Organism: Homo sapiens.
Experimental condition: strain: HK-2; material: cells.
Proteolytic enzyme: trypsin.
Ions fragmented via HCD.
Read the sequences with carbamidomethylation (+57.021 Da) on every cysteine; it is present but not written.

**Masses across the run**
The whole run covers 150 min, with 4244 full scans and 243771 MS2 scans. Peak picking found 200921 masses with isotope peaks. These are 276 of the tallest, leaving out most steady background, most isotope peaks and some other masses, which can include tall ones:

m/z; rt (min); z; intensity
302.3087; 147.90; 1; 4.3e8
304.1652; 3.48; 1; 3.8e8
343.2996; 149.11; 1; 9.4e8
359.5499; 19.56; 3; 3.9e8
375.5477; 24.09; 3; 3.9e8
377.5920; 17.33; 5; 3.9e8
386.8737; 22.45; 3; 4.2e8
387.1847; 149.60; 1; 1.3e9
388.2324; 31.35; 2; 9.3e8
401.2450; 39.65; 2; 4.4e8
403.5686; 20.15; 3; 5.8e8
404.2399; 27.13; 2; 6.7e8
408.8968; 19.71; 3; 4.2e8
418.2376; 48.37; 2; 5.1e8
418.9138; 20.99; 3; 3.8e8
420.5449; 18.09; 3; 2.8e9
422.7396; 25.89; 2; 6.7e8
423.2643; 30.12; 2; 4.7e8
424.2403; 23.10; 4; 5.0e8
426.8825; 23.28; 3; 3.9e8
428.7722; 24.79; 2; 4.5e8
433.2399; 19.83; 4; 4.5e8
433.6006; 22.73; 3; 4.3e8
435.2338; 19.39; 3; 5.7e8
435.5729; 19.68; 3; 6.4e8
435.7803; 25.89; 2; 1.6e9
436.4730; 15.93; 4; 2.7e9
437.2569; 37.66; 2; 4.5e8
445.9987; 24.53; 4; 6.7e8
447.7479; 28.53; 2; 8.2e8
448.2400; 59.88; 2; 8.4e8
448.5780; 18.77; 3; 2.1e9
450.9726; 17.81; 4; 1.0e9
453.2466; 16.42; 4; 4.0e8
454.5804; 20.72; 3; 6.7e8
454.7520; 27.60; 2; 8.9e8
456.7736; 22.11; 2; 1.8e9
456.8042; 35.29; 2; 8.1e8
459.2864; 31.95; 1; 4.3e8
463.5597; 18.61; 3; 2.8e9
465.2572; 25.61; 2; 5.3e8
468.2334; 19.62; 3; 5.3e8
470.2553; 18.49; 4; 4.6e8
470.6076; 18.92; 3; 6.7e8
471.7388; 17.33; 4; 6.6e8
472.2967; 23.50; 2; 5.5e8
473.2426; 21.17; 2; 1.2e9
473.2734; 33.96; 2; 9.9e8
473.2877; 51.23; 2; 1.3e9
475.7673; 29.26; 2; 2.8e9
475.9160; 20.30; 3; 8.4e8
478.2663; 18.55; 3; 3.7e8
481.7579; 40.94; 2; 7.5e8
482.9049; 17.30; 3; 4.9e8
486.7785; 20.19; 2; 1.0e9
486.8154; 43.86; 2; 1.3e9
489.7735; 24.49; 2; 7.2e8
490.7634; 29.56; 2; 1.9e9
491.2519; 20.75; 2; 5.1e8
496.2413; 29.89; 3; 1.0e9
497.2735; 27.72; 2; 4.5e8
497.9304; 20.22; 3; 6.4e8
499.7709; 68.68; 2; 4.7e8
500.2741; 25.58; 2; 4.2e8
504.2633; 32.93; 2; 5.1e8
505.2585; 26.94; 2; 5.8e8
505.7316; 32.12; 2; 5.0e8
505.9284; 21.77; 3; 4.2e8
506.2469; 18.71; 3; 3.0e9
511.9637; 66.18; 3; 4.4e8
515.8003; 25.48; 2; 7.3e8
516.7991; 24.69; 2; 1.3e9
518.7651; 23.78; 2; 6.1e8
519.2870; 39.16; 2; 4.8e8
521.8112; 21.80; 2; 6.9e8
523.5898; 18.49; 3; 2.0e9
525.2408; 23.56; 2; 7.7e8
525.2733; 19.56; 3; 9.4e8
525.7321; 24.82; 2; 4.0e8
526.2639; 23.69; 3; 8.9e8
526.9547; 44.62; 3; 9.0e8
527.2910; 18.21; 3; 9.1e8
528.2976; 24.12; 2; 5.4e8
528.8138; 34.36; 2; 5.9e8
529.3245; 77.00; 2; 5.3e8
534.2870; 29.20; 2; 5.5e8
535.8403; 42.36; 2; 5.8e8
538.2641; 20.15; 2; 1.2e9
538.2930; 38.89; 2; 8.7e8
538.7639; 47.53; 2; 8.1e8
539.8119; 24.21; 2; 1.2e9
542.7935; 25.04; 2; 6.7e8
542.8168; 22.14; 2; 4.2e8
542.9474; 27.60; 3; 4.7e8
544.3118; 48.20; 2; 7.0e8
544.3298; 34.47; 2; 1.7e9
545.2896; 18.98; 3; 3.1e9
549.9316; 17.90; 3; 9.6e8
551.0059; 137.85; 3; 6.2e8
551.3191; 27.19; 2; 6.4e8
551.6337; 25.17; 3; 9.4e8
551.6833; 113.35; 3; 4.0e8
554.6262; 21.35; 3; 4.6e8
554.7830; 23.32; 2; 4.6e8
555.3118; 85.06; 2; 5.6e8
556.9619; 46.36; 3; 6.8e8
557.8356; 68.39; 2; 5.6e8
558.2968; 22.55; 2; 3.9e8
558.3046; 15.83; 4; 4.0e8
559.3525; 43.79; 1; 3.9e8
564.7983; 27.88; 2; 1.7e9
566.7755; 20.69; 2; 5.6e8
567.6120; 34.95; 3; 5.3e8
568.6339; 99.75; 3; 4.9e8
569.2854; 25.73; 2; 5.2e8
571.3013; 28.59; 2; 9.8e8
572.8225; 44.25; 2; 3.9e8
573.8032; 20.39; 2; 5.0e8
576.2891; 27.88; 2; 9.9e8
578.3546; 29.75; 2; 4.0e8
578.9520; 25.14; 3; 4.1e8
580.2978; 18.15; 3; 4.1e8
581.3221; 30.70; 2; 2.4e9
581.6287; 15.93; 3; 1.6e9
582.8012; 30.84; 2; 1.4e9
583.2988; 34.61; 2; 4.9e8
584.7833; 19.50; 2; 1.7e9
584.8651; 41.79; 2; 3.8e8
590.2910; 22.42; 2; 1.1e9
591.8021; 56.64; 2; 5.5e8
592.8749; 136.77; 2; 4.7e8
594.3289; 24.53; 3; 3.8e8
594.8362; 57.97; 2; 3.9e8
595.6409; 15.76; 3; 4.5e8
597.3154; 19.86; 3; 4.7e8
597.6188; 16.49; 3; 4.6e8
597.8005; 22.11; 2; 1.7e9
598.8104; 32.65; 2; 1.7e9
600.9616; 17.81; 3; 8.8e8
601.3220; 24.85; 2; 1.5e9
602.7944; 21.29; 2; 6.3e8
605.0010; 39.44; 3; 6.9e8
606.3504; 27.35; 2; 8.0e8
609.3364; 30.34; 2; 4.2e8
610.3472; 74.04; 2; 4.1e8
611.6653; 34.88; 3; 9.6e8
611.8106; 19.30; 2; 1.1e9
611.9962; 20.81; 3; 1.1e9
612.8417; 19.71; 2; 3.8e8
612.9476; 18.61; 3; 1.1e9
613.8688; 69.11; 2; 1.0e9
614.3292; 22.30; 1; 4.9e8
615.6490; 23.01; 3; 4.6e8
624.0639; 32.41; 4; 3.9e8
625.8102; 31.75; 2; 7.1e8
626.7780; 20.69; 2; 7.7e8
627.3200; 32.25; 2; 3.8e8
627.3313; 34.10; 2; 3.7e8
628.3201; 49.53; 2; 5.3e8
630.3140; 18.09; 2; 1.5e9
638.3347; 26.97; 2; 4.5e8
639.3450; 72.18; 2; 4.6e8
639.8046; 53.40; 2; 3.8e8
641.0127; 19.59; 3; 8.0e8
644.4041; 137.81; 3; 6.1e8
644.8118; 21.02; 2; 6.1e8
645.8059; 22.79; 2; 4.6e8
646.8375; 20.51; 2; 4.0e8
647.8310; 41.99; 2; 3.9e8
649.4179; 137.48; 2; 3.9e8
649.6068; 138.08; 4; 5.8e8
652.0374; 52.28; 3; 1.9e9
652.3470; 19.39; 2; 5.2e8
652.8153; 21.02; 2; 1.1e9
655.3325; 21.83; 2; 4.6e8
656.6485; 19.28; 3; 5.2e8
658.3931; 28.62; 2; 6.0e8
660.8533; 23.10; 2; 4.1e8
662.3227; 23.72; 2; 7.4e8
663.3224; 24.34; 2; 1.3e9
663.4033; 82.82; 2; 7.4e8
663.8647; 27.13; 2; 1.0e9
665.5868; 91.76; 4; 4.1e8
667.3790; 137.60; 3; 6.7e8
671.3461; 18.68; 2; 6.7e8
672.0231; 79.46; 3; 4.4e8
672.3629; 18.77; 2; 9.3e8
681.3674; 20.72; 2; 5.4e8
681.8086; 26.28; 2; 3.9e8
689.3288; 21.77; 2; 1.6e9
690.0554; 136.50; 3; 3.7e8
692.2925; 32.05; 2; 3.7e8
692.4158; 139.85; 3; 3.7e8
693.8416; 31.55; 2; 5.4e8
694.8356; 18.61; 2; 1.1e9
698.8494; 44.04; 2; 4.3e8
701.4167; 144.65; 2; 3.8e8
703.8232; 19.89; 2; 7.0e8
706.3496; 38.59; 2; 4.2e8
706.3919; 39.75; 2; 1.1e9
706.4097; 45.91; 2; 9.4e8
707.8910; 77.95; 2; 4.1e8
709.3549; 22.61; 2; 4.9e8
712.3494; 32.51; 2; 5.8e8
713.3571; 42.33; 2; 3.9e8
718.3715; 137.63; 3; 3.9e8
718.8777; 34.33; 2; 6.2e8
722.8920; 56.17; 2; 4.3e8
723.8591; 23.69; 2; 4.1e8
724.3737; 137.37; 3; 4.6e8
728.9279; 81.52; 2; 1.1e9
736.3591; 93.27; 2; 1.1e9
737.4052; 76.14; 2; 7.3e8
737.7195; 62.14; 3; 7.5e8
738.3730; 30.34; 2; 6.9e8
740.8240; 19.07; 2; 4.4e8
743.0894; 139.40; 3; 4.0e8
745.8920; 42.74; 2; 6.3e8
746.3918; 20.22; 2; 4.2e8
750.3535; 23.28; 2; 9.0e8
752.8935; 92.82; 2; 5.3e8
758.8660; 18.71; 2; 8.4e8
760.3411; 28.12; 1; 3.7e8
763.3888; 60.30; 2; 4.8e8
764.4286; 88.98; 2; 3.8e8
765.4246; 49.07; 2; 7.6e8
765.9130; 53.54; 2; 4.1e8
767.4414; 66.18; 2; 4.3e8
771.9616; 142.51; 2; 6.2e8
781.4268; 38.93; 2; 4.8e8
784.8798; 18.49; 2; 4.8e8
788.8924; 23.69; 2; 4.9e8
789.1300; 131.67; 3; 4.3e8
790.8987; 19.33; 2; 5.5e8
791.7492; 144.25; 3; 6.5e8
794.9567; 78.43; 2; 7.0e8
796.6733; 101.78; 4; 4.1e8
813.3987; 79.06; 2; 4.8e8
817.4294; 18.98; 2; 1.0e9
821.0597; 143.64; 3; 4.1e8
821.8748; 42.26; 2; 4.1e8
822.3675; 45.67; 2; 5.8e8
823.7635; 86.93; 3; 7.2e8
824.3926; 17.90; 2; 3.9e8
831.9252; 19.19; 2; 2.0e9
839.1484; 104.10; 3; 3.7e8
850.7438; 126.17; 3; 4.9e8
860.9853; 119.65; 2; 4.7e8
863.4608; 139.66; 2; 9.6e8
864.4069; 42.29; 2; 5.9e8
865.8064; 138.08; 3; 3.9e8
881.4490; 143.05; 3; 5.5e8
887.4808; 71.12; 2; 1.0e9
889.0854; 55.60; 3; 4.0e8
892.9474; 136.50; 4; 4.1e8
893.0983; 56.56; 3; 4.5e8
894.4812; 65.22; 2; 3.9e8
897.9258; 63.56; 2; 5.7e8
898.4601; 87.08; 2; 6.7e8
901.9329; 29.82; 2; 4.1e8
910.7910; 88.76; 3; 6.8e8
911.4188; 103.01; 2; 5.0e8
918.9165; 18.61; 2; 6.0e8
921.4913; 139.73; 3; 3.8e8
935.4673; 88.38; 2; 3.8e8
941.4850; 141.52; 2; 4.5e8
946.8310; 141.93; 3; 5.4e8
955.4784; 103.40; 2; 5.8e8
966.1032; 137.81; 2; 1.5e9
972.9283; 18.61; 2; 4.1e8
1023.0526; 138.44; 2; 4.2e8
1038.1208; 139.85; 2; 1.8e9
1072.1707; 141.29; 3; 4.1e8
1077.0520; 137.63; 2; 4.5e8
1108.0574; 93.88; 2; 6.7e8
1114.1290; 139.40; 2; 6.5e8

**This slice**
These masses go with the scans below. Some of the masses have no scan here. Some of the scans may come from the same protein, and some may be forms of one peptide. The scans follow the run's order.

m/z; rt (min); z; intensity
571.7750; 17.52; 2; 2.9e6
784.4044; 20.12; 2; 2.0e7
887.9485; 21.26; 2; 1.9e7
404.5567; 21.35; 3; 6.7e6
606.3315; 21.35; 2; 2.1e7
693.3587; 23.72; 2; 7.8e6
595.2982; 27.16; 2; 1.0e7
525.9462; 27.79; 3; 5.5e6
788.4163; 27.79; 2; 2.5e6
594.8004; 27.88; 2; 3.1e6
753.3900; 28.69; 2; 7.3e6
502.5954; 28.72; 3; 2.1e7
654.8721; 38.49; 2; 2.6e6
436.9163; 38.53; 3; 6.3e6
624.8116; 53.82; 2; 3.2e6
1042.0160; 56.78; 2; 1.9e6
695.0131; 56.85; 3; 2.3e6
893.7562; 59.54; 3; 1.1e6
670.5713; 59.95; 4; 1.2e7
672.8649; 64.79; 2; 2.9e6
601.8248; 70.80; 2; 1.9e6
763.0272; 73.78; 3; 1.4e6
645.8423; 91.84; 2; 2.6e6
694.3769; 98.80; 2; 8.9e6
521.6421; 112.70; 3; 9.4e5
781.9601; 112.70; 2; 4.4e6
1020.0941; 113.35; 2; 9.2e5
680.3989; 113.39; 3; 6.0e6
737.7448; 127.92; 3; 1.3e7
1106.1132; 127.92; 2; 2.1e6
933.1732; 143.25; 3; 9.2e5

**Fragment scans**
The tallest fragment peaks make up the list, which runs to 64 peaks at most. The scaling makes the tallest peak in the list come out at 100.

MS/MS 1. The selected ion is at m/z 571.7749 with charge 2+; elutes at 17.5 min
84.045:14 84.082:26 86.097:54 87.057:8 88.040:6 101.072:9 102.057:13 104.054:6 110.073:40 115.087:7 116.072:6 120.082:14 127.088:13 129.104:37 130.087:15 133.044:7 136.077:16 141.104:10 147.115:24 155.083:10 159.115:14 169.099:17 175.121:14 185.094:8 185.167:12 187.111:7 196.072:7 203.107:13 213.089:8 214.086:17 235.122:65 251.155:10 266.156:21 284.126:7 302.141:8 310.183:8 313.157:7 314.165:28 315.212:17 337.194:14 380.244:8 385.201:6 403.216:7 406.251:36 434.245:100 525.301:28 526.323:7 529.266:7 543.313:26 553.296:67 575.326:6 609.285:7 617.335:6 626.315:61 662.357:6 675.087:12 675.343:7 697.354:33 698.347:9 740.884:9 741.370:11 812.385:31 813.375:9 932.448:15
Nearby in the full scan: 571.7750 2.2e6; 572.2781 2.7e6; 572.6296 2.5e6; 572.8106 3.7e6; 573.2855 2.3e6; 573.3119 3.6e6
Candidate sequences:
- GSSVDAPPRPC (likely, 70%)
- another sequence or form (long shot, 30%)
Fragment matches: imm(D) at 88.040; imm(C(cam)) at 133.044; b(3)-H2O at 214.086; y(5)-NH3 at 609.285; y(5) at 626.315; y(6) at 697.354; y(7) at 812.385

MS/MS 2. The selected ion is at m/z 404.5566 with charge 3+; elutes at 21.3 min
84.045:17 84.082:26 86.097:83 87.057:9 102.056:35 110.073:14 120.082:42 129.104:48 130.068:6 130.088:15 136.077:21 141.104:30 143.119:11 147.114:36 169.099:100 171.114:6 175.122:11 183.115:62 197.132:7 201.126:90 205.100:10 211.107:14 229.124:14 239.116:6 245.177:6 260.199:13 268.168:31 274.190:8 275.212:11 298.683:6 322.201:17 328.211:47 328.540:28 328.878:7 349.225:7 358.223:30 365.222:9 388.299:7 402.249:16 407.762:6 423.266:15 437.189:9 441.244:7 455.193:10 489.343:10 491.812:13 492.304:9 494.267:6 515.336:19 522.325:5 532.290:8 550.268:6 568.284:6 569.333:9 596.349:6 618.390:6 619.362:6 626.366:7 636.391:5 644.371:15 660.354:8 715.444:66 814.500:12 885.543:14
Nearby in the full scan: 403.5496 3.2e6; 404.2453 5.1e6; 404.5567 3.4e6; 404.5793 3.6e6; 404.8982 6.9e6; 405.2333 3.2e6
Candidate sequences:
- HTESLELQVR (near certain, 98%)
Fragment matches: imm(E-H2O) at 84.045; imm(L/I) at 86.097; imm(E) at 102.056; imm(H) at 110.073; y(1) at 175.122; b(2) at 239.116; y(2) at 274.190; y(3) at 402.249; b(4)-H2O at 437.189; b(4) at 455.193; y(4) at 515.336; b(5)-H2O at 550.268; b(5) at 568.284; y(5)-H2O at 626.366; y(5) at 644.371

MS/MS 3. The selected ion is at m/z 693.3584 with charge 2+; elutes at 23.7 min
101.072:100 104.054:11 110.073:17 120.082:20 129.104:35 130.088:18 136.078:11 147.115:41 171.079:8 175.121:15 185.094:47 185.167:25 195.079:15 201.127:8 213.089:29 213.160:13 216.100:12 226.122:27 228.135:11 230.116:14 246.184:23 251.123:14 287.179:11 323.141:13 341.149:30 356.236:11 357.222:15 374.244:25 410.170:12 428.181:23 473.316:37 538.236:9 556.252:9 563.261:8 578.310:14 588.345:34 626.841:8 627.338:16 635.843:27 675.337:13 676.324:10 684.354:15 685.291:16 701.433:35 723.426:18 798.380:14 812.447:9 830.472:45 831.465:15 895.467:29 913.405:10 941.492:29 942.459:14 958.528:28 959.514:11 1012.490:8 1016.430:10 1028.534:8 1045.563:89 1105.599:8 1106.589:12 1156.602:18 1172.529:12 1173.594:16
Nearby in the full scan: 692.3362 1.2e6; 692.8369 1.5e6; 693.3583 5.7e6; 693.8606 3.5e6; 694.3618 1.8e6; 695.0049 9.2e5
Candidate sequences:
- DPQSQELDVQVK (near certain, 99%)
Fragment matches: imm(Q) at 101.072; y(1)-H2O at 129.104; y(1)-NH3 at 130.088; y(1) at 147.115; a(2) at 185.094; b(2)-H2O at 195.079; b(2) at 213.089; internal QS at 216.100; internal PQ at 226.122; y(2) at 246.184; b(3)-H2O at 323.141; b(3) at 341.149; y(3)-H2O at 356.236; y(3)-NH3 at 357.222; y(3) at 374.244; b(4)-H2O at 410.170; b(4) at 428.181; y(4) at 473.316; b(5)-H2O at 538.236; b(5) at 556.252; y(10)-H2O(2+) at 578.310; y(5) at 588.345; y(11)-H2O(2+) at 626.841; y(11)-NH3(2+) at 627.338; y(11)(2+) at 635.843; precursor-H2O(2+) at 684.354; b(6) at 685.291; y(6) at 701.433; b(7) at 798.380; y(7)-H2O at 812.447; y(7) at 830.472; b(8) at 913.405; y(8)-NH3 at 941.492; y(8) at 958.528; b(9) at 1012.490; y(9)-NH3 at 1028.534; y(9) at 1045.563; y(10)-NH3 at 1156.602

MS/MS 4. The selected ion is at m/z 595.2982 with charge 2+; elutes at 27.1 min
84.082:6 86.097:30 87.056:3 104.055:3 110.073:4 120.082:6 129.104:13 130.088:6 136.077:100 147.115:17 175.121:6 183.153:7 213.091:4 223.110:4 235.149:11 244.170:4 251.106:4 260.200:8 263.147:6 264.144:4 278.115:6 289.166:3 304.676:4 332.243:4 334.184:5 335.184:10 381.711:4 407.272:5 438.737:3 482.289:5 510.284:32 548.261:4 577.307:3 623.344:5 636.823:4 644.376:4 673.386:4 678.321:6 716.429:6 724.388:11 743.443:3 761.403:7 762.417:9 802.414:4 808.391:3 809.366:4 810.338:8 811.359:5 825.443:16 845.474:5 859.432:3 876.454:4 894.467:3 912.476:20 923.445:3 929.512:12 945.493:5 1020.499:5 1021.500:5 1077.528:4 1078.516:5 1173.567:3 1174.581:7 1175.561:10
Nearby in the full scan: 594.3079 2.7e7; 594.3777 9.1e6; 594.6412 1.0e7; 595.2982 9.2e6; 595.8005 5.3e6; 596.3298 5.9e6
Candidate sequences:
- GGYSTTTDFIK (near certain, 99%)
Fragment matches: imm(K-NH3) at 84.082; imm(L/I) at 86.097; a(2) at 87.056; imm(F) at 120.082; y(1)-H2O at 129.104; y(1)-NH3 at 130.088; imm(Y) at 136.077; y(1) at 147.115; internal YS-CO at 223.110; internal YS at 251.106; y(2) at 260.200; b(3) at 278.115; y(3) at 407.272; y(5) at 623.344; y(6) at 724.388; y(7) at 825.443; y(8)-H2O at 894.467; y(8) at 912.476

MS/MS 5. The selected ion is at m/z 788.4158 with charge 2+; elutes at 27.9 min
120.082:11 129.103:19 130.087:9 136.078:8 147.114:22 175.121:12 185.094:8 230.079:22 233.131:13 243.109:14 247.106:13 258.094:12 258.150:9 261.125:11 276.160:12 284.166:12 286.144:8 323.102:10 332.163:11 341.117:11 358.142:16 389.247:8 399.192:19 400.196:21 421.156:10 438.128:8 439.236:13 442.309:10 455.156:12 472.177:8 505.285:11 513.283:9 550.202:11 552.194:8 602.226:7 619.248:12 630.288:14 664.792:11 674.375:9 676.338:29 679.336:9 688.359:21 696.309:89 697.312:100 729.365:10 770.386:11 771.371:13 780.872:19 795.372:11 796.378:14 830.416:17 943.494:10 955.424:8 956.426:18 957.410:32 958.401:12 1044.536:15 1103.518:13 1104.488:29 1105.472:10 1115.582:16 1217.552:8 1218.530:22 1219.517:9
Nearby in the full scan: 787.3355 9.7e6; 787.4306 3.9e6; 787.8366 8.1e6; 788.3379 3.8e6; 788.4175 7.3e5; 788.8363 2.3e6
Candidate sequences:
- LSPYATLTVGDSSHK (near certain, 99%)
Fragment matches: y(1)-H2O at 129.103; y(1)-NH3 at 130.087; imm(Y) at 136.078; y(1) at 147.114; y(6) at 630.288; y(13)-H2O(2+) at 679.336; y(13)(2+) at 688.359; y(7) at 729.365; y(8) at 830.416; y(9) at 943.494; y(10) at 1044.536; y(11) at 1115.582

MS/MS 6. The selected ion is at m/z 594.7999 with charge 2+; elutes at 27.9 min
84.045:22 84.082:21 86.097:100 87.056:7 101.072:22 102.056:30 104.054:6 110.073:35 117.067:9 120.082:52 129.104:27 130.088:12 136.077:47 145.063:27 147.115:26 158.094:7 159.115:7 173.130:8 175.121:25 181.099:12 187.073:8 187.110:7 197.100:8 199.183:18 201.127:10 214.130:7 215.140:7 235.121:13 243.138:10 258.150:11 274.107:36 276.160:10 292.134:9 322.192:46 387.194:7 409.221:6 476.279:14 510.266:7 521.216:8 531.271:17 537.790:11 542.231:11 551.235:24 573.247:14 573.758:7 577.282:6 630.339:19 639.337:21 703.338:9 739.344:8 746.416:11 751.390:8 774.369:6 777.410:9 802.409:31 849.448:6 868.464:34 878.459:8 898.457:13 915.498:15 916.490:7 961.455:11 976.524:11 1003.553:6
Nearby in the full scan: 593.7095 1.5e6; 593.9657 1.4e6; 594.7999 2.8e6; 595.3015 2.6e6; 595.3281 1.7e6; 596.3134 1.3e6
Candidate sequences:
- SGELYYSIEK (near certain, 99%)
Fragment matches: imm(E-H2O) at 84.045; imm(K-NH3) at 84.082; imm(L/I) at 86.097; imm(E) at 102.056; a(2) at 117.067; y(1)-H2O at 129.104; y(1)-NH3 at 130.088; imm(Y) at 136.077; b(2) at 145.063; y(1) at 147.115; y(2)-H2O at 258.150; b(3) at 274.107; y(2) at 276.160; b(4) at 387.194; y(4) at 476.279; y(5) at 639.337; y(6) at 802.409; y(7) at 915.498

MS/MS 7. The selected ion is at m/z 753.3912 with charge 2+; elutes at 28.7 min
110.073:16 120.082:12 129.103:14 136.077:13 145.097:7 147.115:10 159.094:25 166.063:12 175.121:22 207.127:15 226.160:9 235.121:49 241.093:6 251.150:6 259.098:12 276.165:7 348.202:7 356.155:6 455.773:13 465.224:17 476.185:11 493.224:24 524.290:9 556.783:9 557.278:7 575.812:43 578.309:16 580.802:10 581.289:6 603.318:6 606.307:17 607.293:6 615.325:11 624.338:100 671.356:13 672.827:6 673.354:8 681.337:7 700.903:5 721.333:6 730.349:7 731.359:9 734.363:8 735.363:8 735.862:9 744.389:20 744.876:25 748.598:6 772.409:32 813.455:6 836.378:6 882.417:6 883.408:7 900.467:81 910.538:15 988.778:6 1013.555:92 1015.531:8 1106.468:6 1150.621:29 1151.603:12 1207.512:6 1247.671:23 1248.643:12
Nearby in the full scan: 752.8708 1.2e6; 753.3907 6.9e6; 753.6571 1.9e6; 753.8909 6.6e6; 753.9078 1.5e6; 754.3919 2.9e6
Candidate sequences:
- GSNPHLQTFTFTR (near certain, 99%)
Fragment matches: imm(H) at 110.073; imm(F) at 120.082; y(1) at 175.121; internal PH-CO at 207.127; internal PH at 235.121; b(3)-H2O at 241.093; a(5) at 465.224; b(5) at 493.224; y(4) at 524.290; y(9)(2+) at 575.812; a(6) at 578.309; b(6) at 606.307; b(11)-NH3(2+) at 607.293; y(10)-H2O(2+) at 615.325; y(10)(2+) at 624.338; y(5) at 671.356; b(7) at 734.363; precursor-H2O(2+) at 744.389; precursor-NH3(2+) at 744.876; y(6) at 772.409; y(7) at 900.467; y(8) at 1013.555; y(9) at 1150.621; y(10) at 1247.671

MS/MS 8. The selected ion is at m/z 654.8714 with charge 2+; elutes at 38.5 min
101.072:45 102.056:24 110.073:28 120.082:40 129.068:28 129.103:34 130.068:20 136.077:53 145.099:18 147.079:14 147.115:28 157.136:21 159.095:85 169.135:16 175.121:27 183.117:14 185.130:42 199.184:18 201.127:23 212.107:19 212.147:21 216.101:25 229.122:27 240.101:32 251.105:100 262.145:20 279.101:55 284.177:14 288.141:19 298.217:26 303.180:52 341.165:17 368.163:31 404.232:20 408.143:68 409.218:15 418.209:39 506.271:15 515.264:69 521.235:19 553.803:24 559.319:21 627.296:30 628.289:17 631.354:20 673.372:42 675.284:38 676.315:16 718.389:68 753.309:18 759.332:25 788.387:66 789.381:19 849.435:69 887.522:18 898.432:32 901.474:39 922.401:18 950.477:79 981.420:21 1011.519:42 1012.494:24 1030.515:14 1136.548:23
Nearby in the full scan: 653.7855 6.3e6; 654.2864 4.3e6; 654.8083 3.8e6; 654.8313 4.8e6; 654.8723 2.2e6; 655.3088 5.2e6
Candidate sequences:
- LAILDQELEHK (very likely, 90%)
Fragment matches: imm(Q) at 101.072; imm(E) at 102.056; imm(H) at 110.073; y(1)-H2O at 129.103; y(1) at 147.115; a(2) at 157.136; b(2) at 185.130; y(2) at 284.177; b(3) at 298.217; y(8)(2+) at 506.271; y(9)-H2O(2+) at 553.803; y(7) at 898.432; y(8) at 1011.519

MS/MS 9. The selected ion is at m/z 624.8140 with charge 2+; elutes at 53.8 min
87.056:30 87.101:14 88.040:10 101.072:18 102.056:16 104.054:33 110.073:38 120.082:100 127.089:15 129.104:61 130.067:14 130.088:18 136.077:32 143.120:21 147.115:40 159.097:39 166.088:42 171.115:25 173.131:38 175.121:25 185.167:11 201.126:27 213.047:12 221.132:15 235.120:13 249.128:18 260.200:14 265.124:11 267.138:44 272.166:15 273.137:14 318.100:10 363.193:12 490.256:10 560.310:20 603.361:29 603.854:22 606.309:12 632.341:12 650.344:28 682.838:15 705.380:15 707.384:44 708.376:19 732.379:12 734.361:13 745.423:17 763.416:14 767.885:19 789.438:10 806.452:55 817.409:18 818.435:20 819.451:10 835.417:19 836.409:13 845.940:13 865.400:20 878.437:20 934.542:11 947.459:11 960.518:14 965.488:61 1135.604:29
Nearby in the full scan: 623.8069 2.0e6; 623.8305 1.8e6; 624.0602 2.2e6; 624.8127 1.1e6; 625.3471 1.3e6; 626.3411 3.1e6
Against scan 7, the neutral mass is about 257.15 Da lighter. Shared peaks include that scan's b(6) and b(7). Moved by the same mass: scan 7's y(4) to 267.138 (y(2) here).
Candidate sequences:
- GSNPHLQTFTF (very likely, 85%)
- another sequence or form (long shot, 15%)
Fragment matches: imm(N) at 87.056; imm(Q) at 101.072; imm(H) at 110.073; imm(F) at 120.082; y(1) at 166.088; y(2)-H2O at 249.128; y(2) at 267.138; b(6) at 606.309; b(7) at 734.361; b(8)-H2O at 817.409; b(8) at 835.417

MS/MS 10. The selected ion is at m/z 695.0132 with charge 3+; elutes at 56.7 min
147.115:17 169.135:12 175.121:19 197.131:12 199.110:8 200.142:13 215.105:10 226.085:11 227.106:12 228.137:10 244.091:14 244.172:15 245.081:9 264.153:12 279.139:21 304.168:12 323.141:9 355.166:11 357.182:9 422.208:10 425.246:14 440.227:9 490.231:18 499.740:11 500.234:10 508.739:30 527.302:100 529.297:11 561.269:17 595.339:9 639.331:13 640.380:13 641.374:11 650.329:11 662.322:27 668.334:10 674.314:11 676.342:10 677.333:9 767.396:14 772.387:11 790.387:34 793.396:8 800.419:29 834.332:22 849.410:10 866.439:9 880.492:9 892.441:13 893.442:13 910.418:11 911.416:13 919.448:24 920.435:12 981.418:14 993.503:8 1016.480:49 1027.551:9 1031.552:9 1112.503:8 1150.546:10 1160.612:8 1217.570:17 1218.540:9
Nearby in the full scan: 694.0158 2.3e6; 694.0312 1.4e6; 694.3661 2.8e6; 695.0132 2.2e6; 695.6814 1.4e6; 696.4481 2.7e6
Candidate sequences:
- ENPVLDVVSNPEQTAGEER (very likely, 90%)
Fragment matches: y(1) at 175.121; b(2)-H2O at 226.085; b(2) at 244.091; y(2) at 304.168; b(3)-H2O at 323.141; internal PEQ at 355.166; b(4)-H2O at 422.208; internal PVLD at 425.246; b(4) at 440.227; y(4) at 490.231; y(9)-H2O(2+) at 499.740; y(9)-NH3(2+) at 500.234; y(9)(2+) at 508.739; y(5) at 561.269; b(6)-H2O at 650.329; y(6) at 662.322; b(6) at 668.334; b(7) at 767.396; y(7) at 790.387; y(9) at 1016.480; y(10)-H2O at 1112.503; y(11) at 1217.570

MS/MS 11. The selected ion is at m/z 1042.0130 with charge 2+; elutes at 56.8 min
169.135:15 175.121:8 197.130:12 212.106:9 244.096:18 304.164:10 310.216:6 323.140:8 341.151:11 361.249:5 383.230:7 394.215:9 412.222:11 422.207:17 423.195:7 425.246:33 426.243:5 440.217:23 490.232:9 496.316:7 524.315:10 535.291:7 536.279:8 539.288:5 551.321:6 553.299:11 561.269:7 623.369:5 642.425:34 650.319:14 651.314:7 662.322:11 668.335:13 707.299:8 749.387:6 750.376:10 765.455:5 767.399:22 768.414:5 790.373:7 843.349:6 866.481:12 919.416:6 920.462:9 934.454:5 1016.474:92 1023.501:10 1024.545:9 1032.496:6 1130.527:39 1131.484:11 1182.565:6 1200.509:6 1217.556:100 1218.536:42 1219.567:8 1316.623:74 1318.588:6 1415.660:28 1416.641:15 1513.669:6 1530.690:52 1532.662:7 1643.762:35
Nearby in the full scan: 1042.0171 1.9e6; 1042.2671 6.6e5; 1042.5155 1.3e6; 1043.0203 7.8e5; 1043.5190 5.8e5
The same neutral mass as scan 10, in a different charge state and at about the same time. Recurring here: that scan's y(1), y(2), y(4), y(5), y(6), y(7), y(9) and y(11).
Candidate sequences:
- ENPVLDVVSNPEQTAGEER (near certain, 99%)
Fragment matches: internal PV-CO at 169.135; y(1) at 175.121; internal PV at 197.130; internal NP at 212.106; b(2) at 244.096; y(2) at 304.164; internal PVL at 310.216; b(3)-H2O at 323.140; b(3) at 341.151; a(4) at 412.222; b(4)-H2O at 422.207; b(4)-NH3 at 423.195; internal PVLD at 425.246; b(4) at 440.217; y(4) at 490.232; internal PVLDV at 524.315; b(5)-H2O at 535.291; b(5)-NH3 at 536.279; b(5) at 553.299; y(5) at 561.269; b(6)-H2O at 650.319; b(6)-NH3 at 651.314; y(6) at 662.322; b(6) at 668.335; b(7)-H2O at 749.387; b(7)-NH3 at 750.376; b(7) at 767.399; y(7) at 790.373; b(8) at 866.481; y(8) at 919.416; y(17)(2+) at 920.462; y(9) at 1016.474; y(10) at 1130.527; y(11)-NH3 at 1200.509; y(11) at 1217.556; y(12) at 1316.623; y(13) at 1415.660; y(14)-NH3 at 1513.669; y(14) at 1530.690; y(15) at 1643.762

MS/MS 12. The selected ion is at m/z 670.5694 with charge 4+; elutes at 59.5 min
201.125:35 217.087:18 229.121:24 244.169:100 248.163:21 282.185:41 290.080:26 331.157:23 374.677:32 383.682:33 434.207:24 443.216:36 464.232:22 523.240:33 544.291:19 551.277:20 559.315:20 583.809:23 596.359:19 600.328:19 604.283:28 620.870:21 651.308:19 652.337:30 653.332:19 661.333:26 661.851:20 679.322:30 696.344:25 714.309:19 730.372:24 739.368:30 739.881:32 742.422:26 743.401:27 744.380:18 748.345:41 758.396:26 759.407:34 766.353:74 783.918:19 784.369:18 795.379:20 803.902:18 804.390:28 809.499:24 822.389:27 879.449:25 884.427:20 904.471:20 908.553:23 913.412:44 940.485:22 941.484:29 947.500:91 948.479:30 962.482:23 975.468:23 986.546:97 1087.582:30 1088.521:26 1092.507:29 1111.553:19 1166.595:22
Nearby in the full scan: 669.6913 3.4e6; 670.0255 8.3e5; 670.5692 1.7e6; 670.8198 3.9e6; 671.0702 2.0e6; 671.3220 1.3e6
Candidate sequences:
- PSAHASQSFCESSSETPFHFTLPK (very likely, 90%)
Fragment matches: y(2) at 244.169; b(7)-H2O(2+) at 331.157; b(8)-H2O(2+) at 374.677; b(8)(2+) at 383.682; b(5) at 464.232; y(9)(2+) at 544.291; y(11)(2+) at 652.337; b(7) at 679.322; y(13)-H2O(2+) at 730.372; y(13)(2+) at 739.368; y(6) at 742.422; b(8)-H2O at 748.345; b(8) at 766.353; y(14)-NH3(2+) at 795.379; y(14)(2+) at 803.902; b(9) at 913.412; y(8) at 986.546; y(9) at 1087.582

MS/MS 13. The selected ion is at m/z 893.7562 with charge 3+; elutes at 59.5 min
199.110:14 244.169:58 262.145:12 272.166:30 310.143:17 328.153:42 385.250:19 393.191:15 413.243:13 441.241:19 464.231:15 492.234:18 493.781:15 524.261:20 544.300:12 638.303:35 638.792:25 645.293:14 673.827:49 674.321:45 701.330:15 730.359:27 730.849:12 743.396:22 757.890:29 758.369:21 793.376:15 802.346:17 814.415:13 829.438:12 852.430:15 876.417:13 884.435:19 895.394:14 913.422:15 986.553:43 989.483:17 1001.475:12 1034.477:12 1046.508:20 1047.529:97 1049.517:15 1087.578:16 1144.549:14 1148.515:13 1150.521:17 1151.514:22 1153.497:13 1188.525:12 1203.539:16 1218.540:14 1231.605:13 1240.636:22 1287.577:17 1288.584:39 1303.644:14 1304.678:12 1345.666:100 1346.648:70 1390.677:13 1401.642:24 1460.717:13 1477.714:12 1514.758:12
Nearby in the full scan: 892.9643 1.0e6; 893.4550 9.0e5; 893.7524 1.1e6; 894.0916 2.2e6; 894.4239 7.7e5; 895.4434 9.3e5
Same neutral mass as scan 12, at another charge and at about the same time. Shared peaks include that scan's b(5), b(9), y(2), y(8), y(9) and y(9)(2+).
Candidate sequences:
- PSAHASQSFCESSSETPFHFTLPK (very likely, 90%)
Fragment matches: y(2) at 244.169; internal ETP-H2O at 310.143; internal ETP at 328.153; b(4) at 393.191; b(5) at 464.231; y(8)(2+) at 493.781; y(9)(2+) at 544.300; y(13)-H2O(2+) at 730.359; y(13)-NH3(2+) at 730.849; internal PFHFTL at 743.396; b(9)-H2O at 895.394; b(9) at 913.422; y(8) at 986.553; y(9) at 1087.578; b(21)-NH3(2+) at 1153.497; y(21)-H2O(2+) at 1203.539; b(22)(2+) at 1218.540; y(11) at 1303.644; y(12) at 1390.677; y(13)-NH3 at 1460.717; y(13) at 1477.714

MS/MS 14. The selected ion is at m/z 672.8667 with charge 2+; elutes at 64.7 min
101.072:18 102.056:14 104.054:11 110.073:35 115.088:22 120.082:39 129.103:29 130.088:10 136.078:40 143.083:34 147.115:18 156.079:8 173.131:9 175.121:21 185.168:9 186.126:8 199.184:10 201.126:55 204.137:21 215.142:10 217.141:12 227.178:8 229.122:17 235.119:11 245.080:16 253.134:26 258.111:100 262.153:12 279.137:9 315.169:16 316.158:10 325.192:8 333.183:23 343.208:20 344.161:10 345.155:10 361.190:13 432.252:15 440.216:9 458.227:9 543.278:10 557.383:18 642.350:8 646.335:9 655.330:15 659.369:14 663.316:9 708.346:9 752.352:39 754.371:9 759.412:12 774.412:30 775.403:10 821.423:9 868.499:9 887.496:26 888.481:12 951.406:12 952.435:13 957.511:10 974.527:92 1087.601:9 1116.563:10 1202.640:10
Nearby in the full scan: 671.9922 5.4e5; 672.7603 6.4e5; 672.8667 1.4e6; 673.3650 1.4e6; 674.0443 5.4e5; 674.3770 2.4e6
Candidate sequences:
- AADISLDNLVEGK (near certain, 99%)
Fragment matches: imm(E) at 102.056; a(2) at 115.088; y(1)-H2O at 129.103; y(1)-NH3 at 130.088; b(2) at 143.083; y(1) at 147.115; y(2)-H2O at 186.126; y(2) at 204.137; b(3) at 258.111; y(3)-H2O at 315.169; y(3)-NH3 at 316.158; y(3) at 333.183; y(4) at 432.252; b(5)-H2O at 440.216; b(5) at 458.227; y(6)-NH3 at 642.350; y(6) at 659.369; y(7) at 774.412; y(8) at 887.496; y(9)-NH3 at 957.511; y(9) at 974.527; y(10) at 1087.601; y(11) at 1202.640

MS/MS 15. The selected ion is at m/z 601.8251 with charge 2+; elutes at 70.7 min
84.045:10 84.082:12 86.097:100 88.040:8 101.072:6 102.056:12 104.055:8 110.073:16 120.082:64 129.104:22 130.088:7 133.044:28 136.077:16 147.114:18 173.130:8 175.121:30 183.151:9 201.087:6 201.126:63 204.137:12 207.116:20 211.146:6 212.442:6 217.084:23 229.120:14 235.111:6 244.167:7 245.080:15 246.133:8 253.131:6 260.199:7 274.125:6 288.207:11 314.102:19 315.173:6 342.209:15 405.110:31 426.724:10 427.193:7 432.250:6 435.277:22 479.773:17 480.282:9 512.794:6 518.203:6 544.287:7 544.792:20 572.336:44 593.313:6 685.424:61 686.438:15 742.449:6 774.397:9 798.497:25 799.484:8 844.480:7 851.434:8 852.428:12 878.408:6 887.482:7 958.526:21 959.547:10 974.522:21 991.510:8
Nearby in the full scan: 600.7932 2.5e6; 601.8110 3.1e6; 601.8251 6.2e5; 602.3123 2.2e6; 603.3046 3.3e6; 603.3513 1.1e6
Relative to scan 14, this peptide measures about 142.08 Da lighter. Recurring here: scan 14's y(1), y(2), y(4), y(7), y(8) and y(9).
Candidate sequences:
- DISLDNLVEGK (very likely, 85%)
- another sequence or form (long shot, 15%)
Fragment matches: imm(E-H2O) at 84.045; imm(K-NH3) at 84.082; imm(L/I) at 86.097; a(1) at 88.040; imm(E) at 102.056; y(1)-H2O at 129.104; y(1)-NH3 at 130.088; y(1) at 147.114; a(2) at 201.126; y(2) at 204.137; b(2) at 229.120; y(3)-H2O at 315.173; y(4) at 432.250; precursor-NH3(2+) at 593.313; y(7) at 774.397; y(8) at 887.482; y(9) at 974.522

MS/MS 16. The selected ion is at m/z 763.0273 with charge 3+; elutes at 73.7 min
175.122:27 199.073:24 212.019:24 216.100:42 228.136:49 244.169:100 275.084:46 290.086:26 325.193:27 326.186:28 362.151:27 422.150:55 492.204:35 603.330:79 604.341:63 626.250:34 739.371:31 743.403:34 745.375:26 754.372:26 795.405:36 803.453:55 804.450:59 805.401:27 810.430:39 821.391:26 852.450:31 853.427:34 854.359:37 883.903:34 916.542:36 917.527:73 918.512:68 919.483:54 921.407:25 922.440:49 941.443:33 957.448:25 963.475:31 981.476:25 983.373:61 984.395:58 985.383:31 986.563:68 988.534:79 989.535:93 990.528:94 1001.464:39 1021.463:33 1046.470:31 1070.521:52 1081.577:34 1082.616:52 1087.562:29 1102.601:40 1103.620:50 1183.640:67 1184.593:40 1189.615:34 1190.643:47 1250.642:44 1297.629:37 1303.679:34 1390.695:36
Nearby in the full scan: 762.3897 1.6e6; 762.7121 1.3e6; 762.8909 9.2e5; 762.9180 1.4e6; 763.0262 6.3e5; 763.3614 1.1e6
Compared with scan 13, this peptide measures about 392.19 Da lighter. The peaks in common include scan 13's y(2), y(8) and y(12).
Candidate sequences:
- ASQSFCESSSETPFHFTLPK (very likely, 90%)
Fragment matches: y(2) at 244.169; y(13)(2+) at 739.371; y(15)(2+) at 883.903; y(16)(2+) at 957.448; b(9) at 984.395; y(8) at 986.563; y(11) at 1303.679; y(12) at 1390.695

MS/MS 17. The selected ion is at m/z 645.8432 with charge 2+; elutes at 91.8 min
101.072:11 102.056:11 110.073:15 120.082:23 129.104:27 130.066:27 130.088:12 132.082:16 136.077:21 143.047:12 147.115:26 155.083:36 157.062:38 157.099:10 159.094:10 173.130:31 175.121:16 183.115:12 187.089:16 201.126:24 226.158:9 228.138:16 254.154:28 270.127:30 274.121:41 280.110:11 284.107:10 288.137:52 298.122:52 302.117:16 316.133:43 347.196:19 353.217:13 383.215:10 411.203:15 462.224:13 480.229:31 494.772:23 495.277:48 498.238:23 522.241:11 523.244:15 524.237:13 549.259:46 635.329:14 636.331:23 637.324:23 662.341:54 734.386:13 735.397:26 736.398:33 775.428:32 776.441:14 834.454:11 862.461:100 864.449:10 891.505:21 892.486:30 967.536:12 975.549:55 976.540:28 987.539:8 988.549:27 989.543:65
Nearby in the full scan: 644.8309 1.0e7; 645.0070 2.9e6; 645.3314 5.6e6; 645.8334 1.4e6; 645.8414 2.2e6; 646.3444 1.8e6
Candidate sequences:
- EWLSLLSDAEK (near certain, 99%)
Fragment matches: a(1) at 102.056; y(1)-H2O at 129.104; y(1)-NH3 at 130.088; y(1) at 147.115; imm(W) at 159.094; a(2) at 288.137; b(2)-H2O at 298.122; b(2) at 316.133; y(3) at 347.196; b(3)-H2O at 411.203; y(4) at 462.224; b(4)-H2O at 498.238; y(5) at 549.259; precursor-NH3(2+) at 637.324; y(6) at 662.341; y(7) at 775.428; y(8) at 862.461; y(9) at 975.549

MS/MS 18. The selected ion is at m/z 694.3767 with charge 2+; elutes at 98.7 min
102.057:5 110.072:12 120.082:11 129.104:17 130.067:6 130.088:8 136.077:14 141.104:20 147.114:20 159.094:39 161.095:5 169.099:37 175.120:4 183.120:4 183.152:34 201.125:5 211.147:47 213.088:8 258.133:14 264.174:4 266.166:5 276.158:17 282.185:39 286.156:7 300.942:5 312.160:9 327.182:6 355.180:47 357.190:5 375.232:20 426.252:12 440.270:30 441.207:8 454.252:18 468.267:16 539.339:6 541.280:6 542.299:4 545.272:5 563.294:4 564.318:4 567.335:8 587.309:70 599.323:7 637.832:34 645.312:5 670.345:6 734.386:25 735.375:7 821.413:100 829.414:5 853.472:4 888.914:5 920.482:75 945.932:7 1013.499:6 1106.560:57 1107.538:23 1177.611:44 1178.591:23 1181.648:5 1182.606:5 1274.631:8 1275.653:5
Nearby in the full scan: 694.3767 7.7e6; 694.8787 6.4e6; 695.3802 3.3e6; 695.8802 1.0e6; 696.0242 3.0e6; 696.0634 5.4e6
Candidate sequences:
- LPAWVSFPDVEK (near certain, 99%)
Fragment matches: imm(E) at 102.057; imm(F) at 120.082; y(1)-H2O at 129.104; y(1)-NH3 at 130.088; internal PA-CO at 141.104; y(1) at 147.114; imm(W) at 159.094; internal PA at 169.099; a(2) at 183.152; b(2) at 211.147; internal PD at 213.088; b(3)-H2O at 264.174; y(2) at 276.158; b(3) at 282.185; internal WV at 286.156; internal PDV at 312.160; internal PAW at 355.180; y(3) at 375.232; a(4) at 440.270; internal PAWV at 454.252; b(4) at 468.267; a(5) at 539.339; internal PAWVS at 541.280; y(9)-NH3(2+) at 545.272; b(5) at 567.335; y(5) at 587.309; y(11)(2+) at 637.832; y(6) at 734.386; y(7) at 821.413; y(8) at 920.482; y(9) at 1106.560; y(10) at 1177.611

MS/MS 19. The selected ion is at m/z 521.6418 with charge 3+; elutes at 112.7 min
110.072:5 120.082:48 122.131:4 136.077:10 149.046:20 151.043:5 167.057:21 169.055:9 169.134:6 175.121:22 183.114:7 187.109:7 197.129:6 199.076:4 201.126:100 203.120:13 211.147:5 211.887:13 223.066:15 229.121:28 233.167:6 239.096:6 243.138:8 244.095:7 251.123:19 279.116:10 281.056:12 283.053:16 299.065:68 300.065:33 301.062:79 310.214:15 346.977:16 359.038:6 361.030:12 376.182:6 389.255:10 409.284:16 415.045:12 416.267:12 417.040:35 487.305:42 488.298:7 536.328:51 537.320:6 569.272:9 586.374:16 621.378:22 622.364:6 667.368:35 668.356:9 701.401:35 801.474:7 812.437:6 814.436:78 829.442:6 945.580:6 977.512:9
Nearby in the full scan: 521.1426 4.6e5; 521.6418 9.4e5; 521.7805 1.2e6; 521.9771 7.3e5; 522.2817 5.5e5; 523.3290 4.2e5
Candidate sequences:
- VPLVPDLQDVAQLR (near certain, 99%)
Fragment matches: a(2) at 169.134; y(1) at 175.121; b(2) at 197.129; b(3) at 310.214; b(4) at 409.284; y(3) at 416.267; y(4) at 487.305; y(5) at 586.374; y(6) at 701.401; y(7)-NH3 at 812.437; y(7) at 829.442; b(9) at 977.512

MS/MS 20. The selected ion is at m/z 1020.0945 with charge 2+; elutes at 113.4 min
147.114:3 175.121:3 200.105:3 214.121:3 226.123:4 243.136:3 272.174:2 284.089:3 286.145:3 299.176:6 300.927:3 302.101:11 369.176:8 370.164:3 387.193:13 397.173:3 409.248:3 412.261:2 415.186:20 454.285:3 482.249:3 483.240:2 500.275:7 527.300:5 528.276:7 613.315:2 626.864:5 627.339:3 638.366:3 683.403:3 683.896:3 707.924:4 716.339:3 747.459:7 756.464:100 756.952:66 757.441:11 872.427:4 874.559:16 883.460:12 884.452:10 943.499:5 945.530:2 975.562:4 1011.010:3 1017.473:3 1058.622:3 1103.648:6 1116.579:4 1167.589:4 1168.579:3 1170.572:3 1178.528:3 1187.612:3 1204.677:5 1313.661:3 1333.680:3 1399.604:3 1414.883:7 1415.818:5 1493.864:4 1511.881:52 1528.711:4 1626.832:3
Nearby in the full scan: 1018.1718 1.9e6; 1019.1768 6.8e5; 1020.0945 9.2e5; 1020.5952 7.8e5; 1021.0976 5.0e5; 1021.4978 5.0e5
Candidate sequences:
- EGDIIPPLTGATPPLIGHLK (very likely, 90%)
Fragment matches: y(1) at 147.114; b(3)-H2O at 284.089; internal GDI at 286.145; b(3) at 302.101; a(4) at 387.193; b(4)-H2O at 397.173; internal PPLT at 409.248; b(4) at 415.186; y(4) at 454.285; a(5) at 500.275; b(5) at 528.276; y(14)(2+) at 707.924; y(15)-H2O(2+) at 747.459; y(15)(2+) at 756.464; y(8) at 874.559; y(11) at 1103.648; y(14) at 1414.883; y(15)-H2O at 1493.864; y(15) at 1511.881

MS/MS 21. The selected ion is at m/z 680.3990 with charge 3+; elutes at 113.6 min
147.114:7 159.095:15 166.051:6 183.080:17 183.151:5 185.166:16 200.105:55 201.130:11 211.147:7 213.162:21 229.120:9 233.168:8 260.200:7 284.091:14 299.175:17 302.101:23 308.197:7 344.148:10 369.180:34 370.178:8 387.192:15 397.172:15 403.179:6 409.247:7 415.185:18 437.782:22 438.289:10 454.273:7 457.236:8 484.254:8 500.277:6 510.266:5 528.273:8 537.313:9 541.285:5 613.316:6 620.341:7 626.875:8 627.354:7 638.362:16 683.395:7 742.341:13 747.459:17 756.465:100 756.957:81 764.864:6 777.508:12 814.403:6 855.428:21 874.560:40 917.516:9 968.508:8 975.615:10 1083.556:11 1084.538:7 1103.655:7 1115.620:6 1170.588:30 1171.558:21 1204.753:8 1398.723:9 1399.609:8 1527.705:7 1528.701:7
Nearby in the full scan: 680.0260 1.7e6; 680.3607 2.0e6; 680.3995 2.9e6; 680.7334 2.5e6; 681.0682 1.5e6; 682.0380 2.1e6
The same neutral mass as scan 20, in a different charge state and at about the same time. Recurring here: that scan's b(3), b(4), b(5), y(1), y(8), y(11) and y(15)(2+).
Candidate sequences:
- EGDIIPPLTGATPPLIGHLK (near certain, 99%)
Fragment matches: y(1) at 147.114; y(2) at 260.200; b(3)-H2O at 284.091; b(3) at 302.101; a(4) at 387.192; b(4)-H2O at 397.172; internal PPLT at 409.247; b(4) at 415.185; y(8)(2+) at 437.782; a(5) at 500.277; b(5)-H2O at 510.266; b(5) at 528.273; y(15)-H2O(2+) at 747.459; y(15)(2+) at 756.465; y(7) at 777.508; y(8) at 874.560; y(9) at 975.615; y(11) at 1103.655
Another precursor seems to contribute: AQVLVEDISDILEEHAEK/3 at m/z 680.02, with b(2) at 200.105; b(3) at 299.175; y(4) at 484.254; y(6) at 742.341; y(7) at 855.428; y(8) at 968.508

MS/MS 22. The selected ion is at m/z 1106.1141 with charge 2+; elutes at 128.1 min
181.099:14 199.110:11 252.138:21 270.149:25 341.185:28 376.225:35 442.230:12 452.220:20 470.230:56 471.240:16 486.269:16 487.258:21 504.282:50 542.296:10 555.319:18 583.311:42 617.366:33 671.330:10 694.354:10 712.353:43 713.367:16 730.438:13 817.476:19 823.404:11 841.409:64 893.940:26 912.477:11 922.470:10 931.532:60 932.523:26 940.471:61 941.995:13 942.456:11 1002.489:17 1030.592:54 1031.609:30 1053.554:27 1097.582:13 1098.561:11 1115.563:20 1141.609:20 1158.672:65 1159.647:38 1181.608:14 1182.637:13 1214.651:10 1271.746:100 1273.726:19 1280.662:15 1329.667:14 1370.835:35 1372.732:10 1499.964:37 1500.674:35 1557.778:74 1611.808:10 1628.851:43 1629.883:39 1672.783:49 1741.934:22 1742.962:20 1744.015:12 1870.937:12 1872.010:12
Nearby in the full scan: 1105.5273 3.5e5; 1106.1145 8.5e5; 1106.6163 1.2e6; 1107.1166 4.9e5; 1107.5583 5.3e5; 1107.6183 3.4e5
Candidate sequences:
- PTAAELEEVLQVNSLIQTQK (near certain, 99%)
Fragment matches: b(2)-H2O at 181.099; b(2) at 199.110; b(3)-H2O at 252.138; b(3) at 270.149; b(4) at 341.185; y(3) at 376.225; a(5) at 442.230; b(5)-H2O at 452.220; b(5) at 470.230; y(4)-H2O at 486.269; y(4)-NH3 at 487.258; y(4) at 504.282; a(6) at 555.319; b(6) at 583.311; y(5) at 617.366; b(7)-H2O at 694.354; b(7) at 712.353; y(6) at 730.438; y(7) at 817.476; b(8)-H2O at 823.404; b(8) at 841.409; a(9) at 912.477; b(9)-H2O at 922.470; y(8) at 931.532; b(9) at 940.471; y(9) at 1030.592; b(10) at 1053.554; precursor-NH3(2+) at 1097.582; y(10)-NH3 at 1141.609; y(10) at 1158.672; b(11) at 1181.608; y(11) at 1271.746; b(12) at 1280.662; y(12) at 1370.835

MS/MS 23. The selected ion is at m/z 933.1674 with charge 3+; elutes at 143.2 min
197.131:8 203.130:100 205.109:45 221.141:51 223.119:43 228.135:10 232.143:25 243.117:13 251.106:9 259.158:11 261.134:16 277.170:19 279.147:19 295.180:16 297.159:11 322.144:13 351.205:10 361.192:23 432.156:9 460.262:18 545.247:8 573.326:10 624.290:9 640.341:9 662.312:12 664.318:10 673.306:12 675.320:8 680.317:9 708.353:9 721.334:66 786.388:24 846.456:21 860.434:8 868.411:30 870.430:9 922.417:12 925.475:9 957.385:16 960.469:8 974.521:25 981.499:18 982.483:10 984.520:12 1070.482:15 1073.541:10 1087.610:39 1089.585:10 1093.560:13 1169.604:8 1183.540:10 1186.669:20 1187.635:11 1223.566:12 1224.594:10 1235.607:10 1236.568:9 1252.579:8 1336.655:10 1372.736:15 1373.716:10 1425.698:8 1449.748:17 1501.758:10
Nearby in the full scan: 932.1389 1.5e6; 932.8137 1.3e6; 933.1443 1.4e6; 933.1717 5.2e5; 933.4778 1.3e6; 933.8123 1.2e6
Candidate sequences:
- CAEALQLPVVSQEWVIQCLIVGER (very likely, 90%)
Fragment matches: y(3) at 361.192; b(4) at 432.156; y(4) at 460.262; b(5) at 545.247; y(5) at 573.326; b(6) at 673.306; b(7) at 786.388; y(7) at 846.456; y(8) at 974.521; y(9) at 1087.610; y(10) at 1186.669; y(11) at 1372.736; b(13) at 1425.698; y(12) at 1501.758

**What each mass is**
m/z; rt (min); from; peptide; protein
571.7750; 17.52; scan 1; GSSVDAPPRPC (uncertain); ESYT1, if the peptide is right
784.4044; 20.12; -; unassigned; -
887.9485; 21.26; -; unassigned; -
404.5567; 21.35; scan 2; HTESLELQVR; ESYT1
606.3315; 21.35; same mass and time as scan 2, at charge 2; HTESLELQVR; ESYT1
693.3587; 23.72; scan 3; DPQSQELDVQVK; ESYT1
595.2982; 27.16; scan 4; GGYSTTTDFIK; IDH3B
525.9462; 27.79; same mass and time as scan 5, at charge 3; LSPYATLTVGDSSHK; ESYT1
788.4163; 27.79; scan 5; LSPYATLTVGDSSHK; ESYT1
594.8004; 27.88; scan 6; SGELYYSIEK; TP53BP1
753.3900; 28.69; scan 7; GSNPHLQTFTFTR; ESYT1
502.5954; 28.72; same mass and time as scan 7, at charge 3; GSNPHLQTFTFTR; ESYT1
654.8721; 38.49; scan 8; LAILDQELEHK; TP53BP1
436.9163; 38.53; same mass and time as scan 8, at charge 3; LAILDQELEHK; TP53BP1
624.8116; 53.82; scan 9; GSNPHLQTFTF; ESYT1
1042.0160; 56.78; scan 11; ENPVLDVVSNPEQTAGEER; TP53BP1
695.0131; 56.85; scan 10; ENPVLDVVSNPEQTAGEER; TP53BP1
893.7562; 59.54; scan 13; PSAHASQSFCESSSETPFHFTLPK; TP53BP1
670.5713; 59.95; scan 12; PSAHASQSFCESSSETPFHFTLPK; TP53BP1
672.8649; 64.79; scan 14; AADISLDNLVEGK; TP53BP1
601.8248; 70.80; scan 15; DISLDNLVEGK; TP53BP1
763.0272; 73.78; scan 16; ASQSFCESSSETPFHFTLPK; TP53BP1
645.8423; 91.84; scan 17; EWLSLLSDAEK; ESYT1
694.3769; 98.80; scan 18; LPAWVSFPDVEK; ESYT1
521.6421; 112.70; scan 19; VPLVPDLQDVAQLR; ESYT1
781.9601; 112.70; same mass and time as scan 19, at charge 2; VPLVPDLQDVAQLR; ESYT1
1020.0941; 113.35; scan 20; EGDIIPPLTGATPPLIGHLK; TP53BP1
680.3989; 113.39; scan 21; EGDIIPPLTGATPPLIGHLK; TP53BP1
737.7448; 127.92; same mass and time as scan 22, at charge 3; PTAAELEEVLQVNSLIQTQK; ESYT1
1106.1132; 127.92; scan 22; PTAAELEEVLQVNSLIQTQK; ESYT1
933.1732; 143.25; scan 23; CAEALQLPVVSQEWVIQCLIVGER; TP53BP1

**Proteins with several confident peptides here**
- Scans 2, 3, 5, 7, 9, 17, 18, 19 and 22: 9 peptides of Extended synaptotagmin-1 (ESYT1, Q9BSJ8). These scans cover residues 127-138, 171-183, 310-323, 447-457, 535-546, 772-791, 819-833 and 857-866 of its 1104 residues. Scan 1 may belong here too.
- Scans 6, 8, 10, 11, 12, 13, 14, 15, 16, 20, 21 and 23: 9 peptides of TP53-binding protein 1 (TP53BP1, Q12888). These scans cover residues 55-73, 731-741, 887-930, 1565-1574, 1614-1626 and 1933-1956 of its 1972 residues.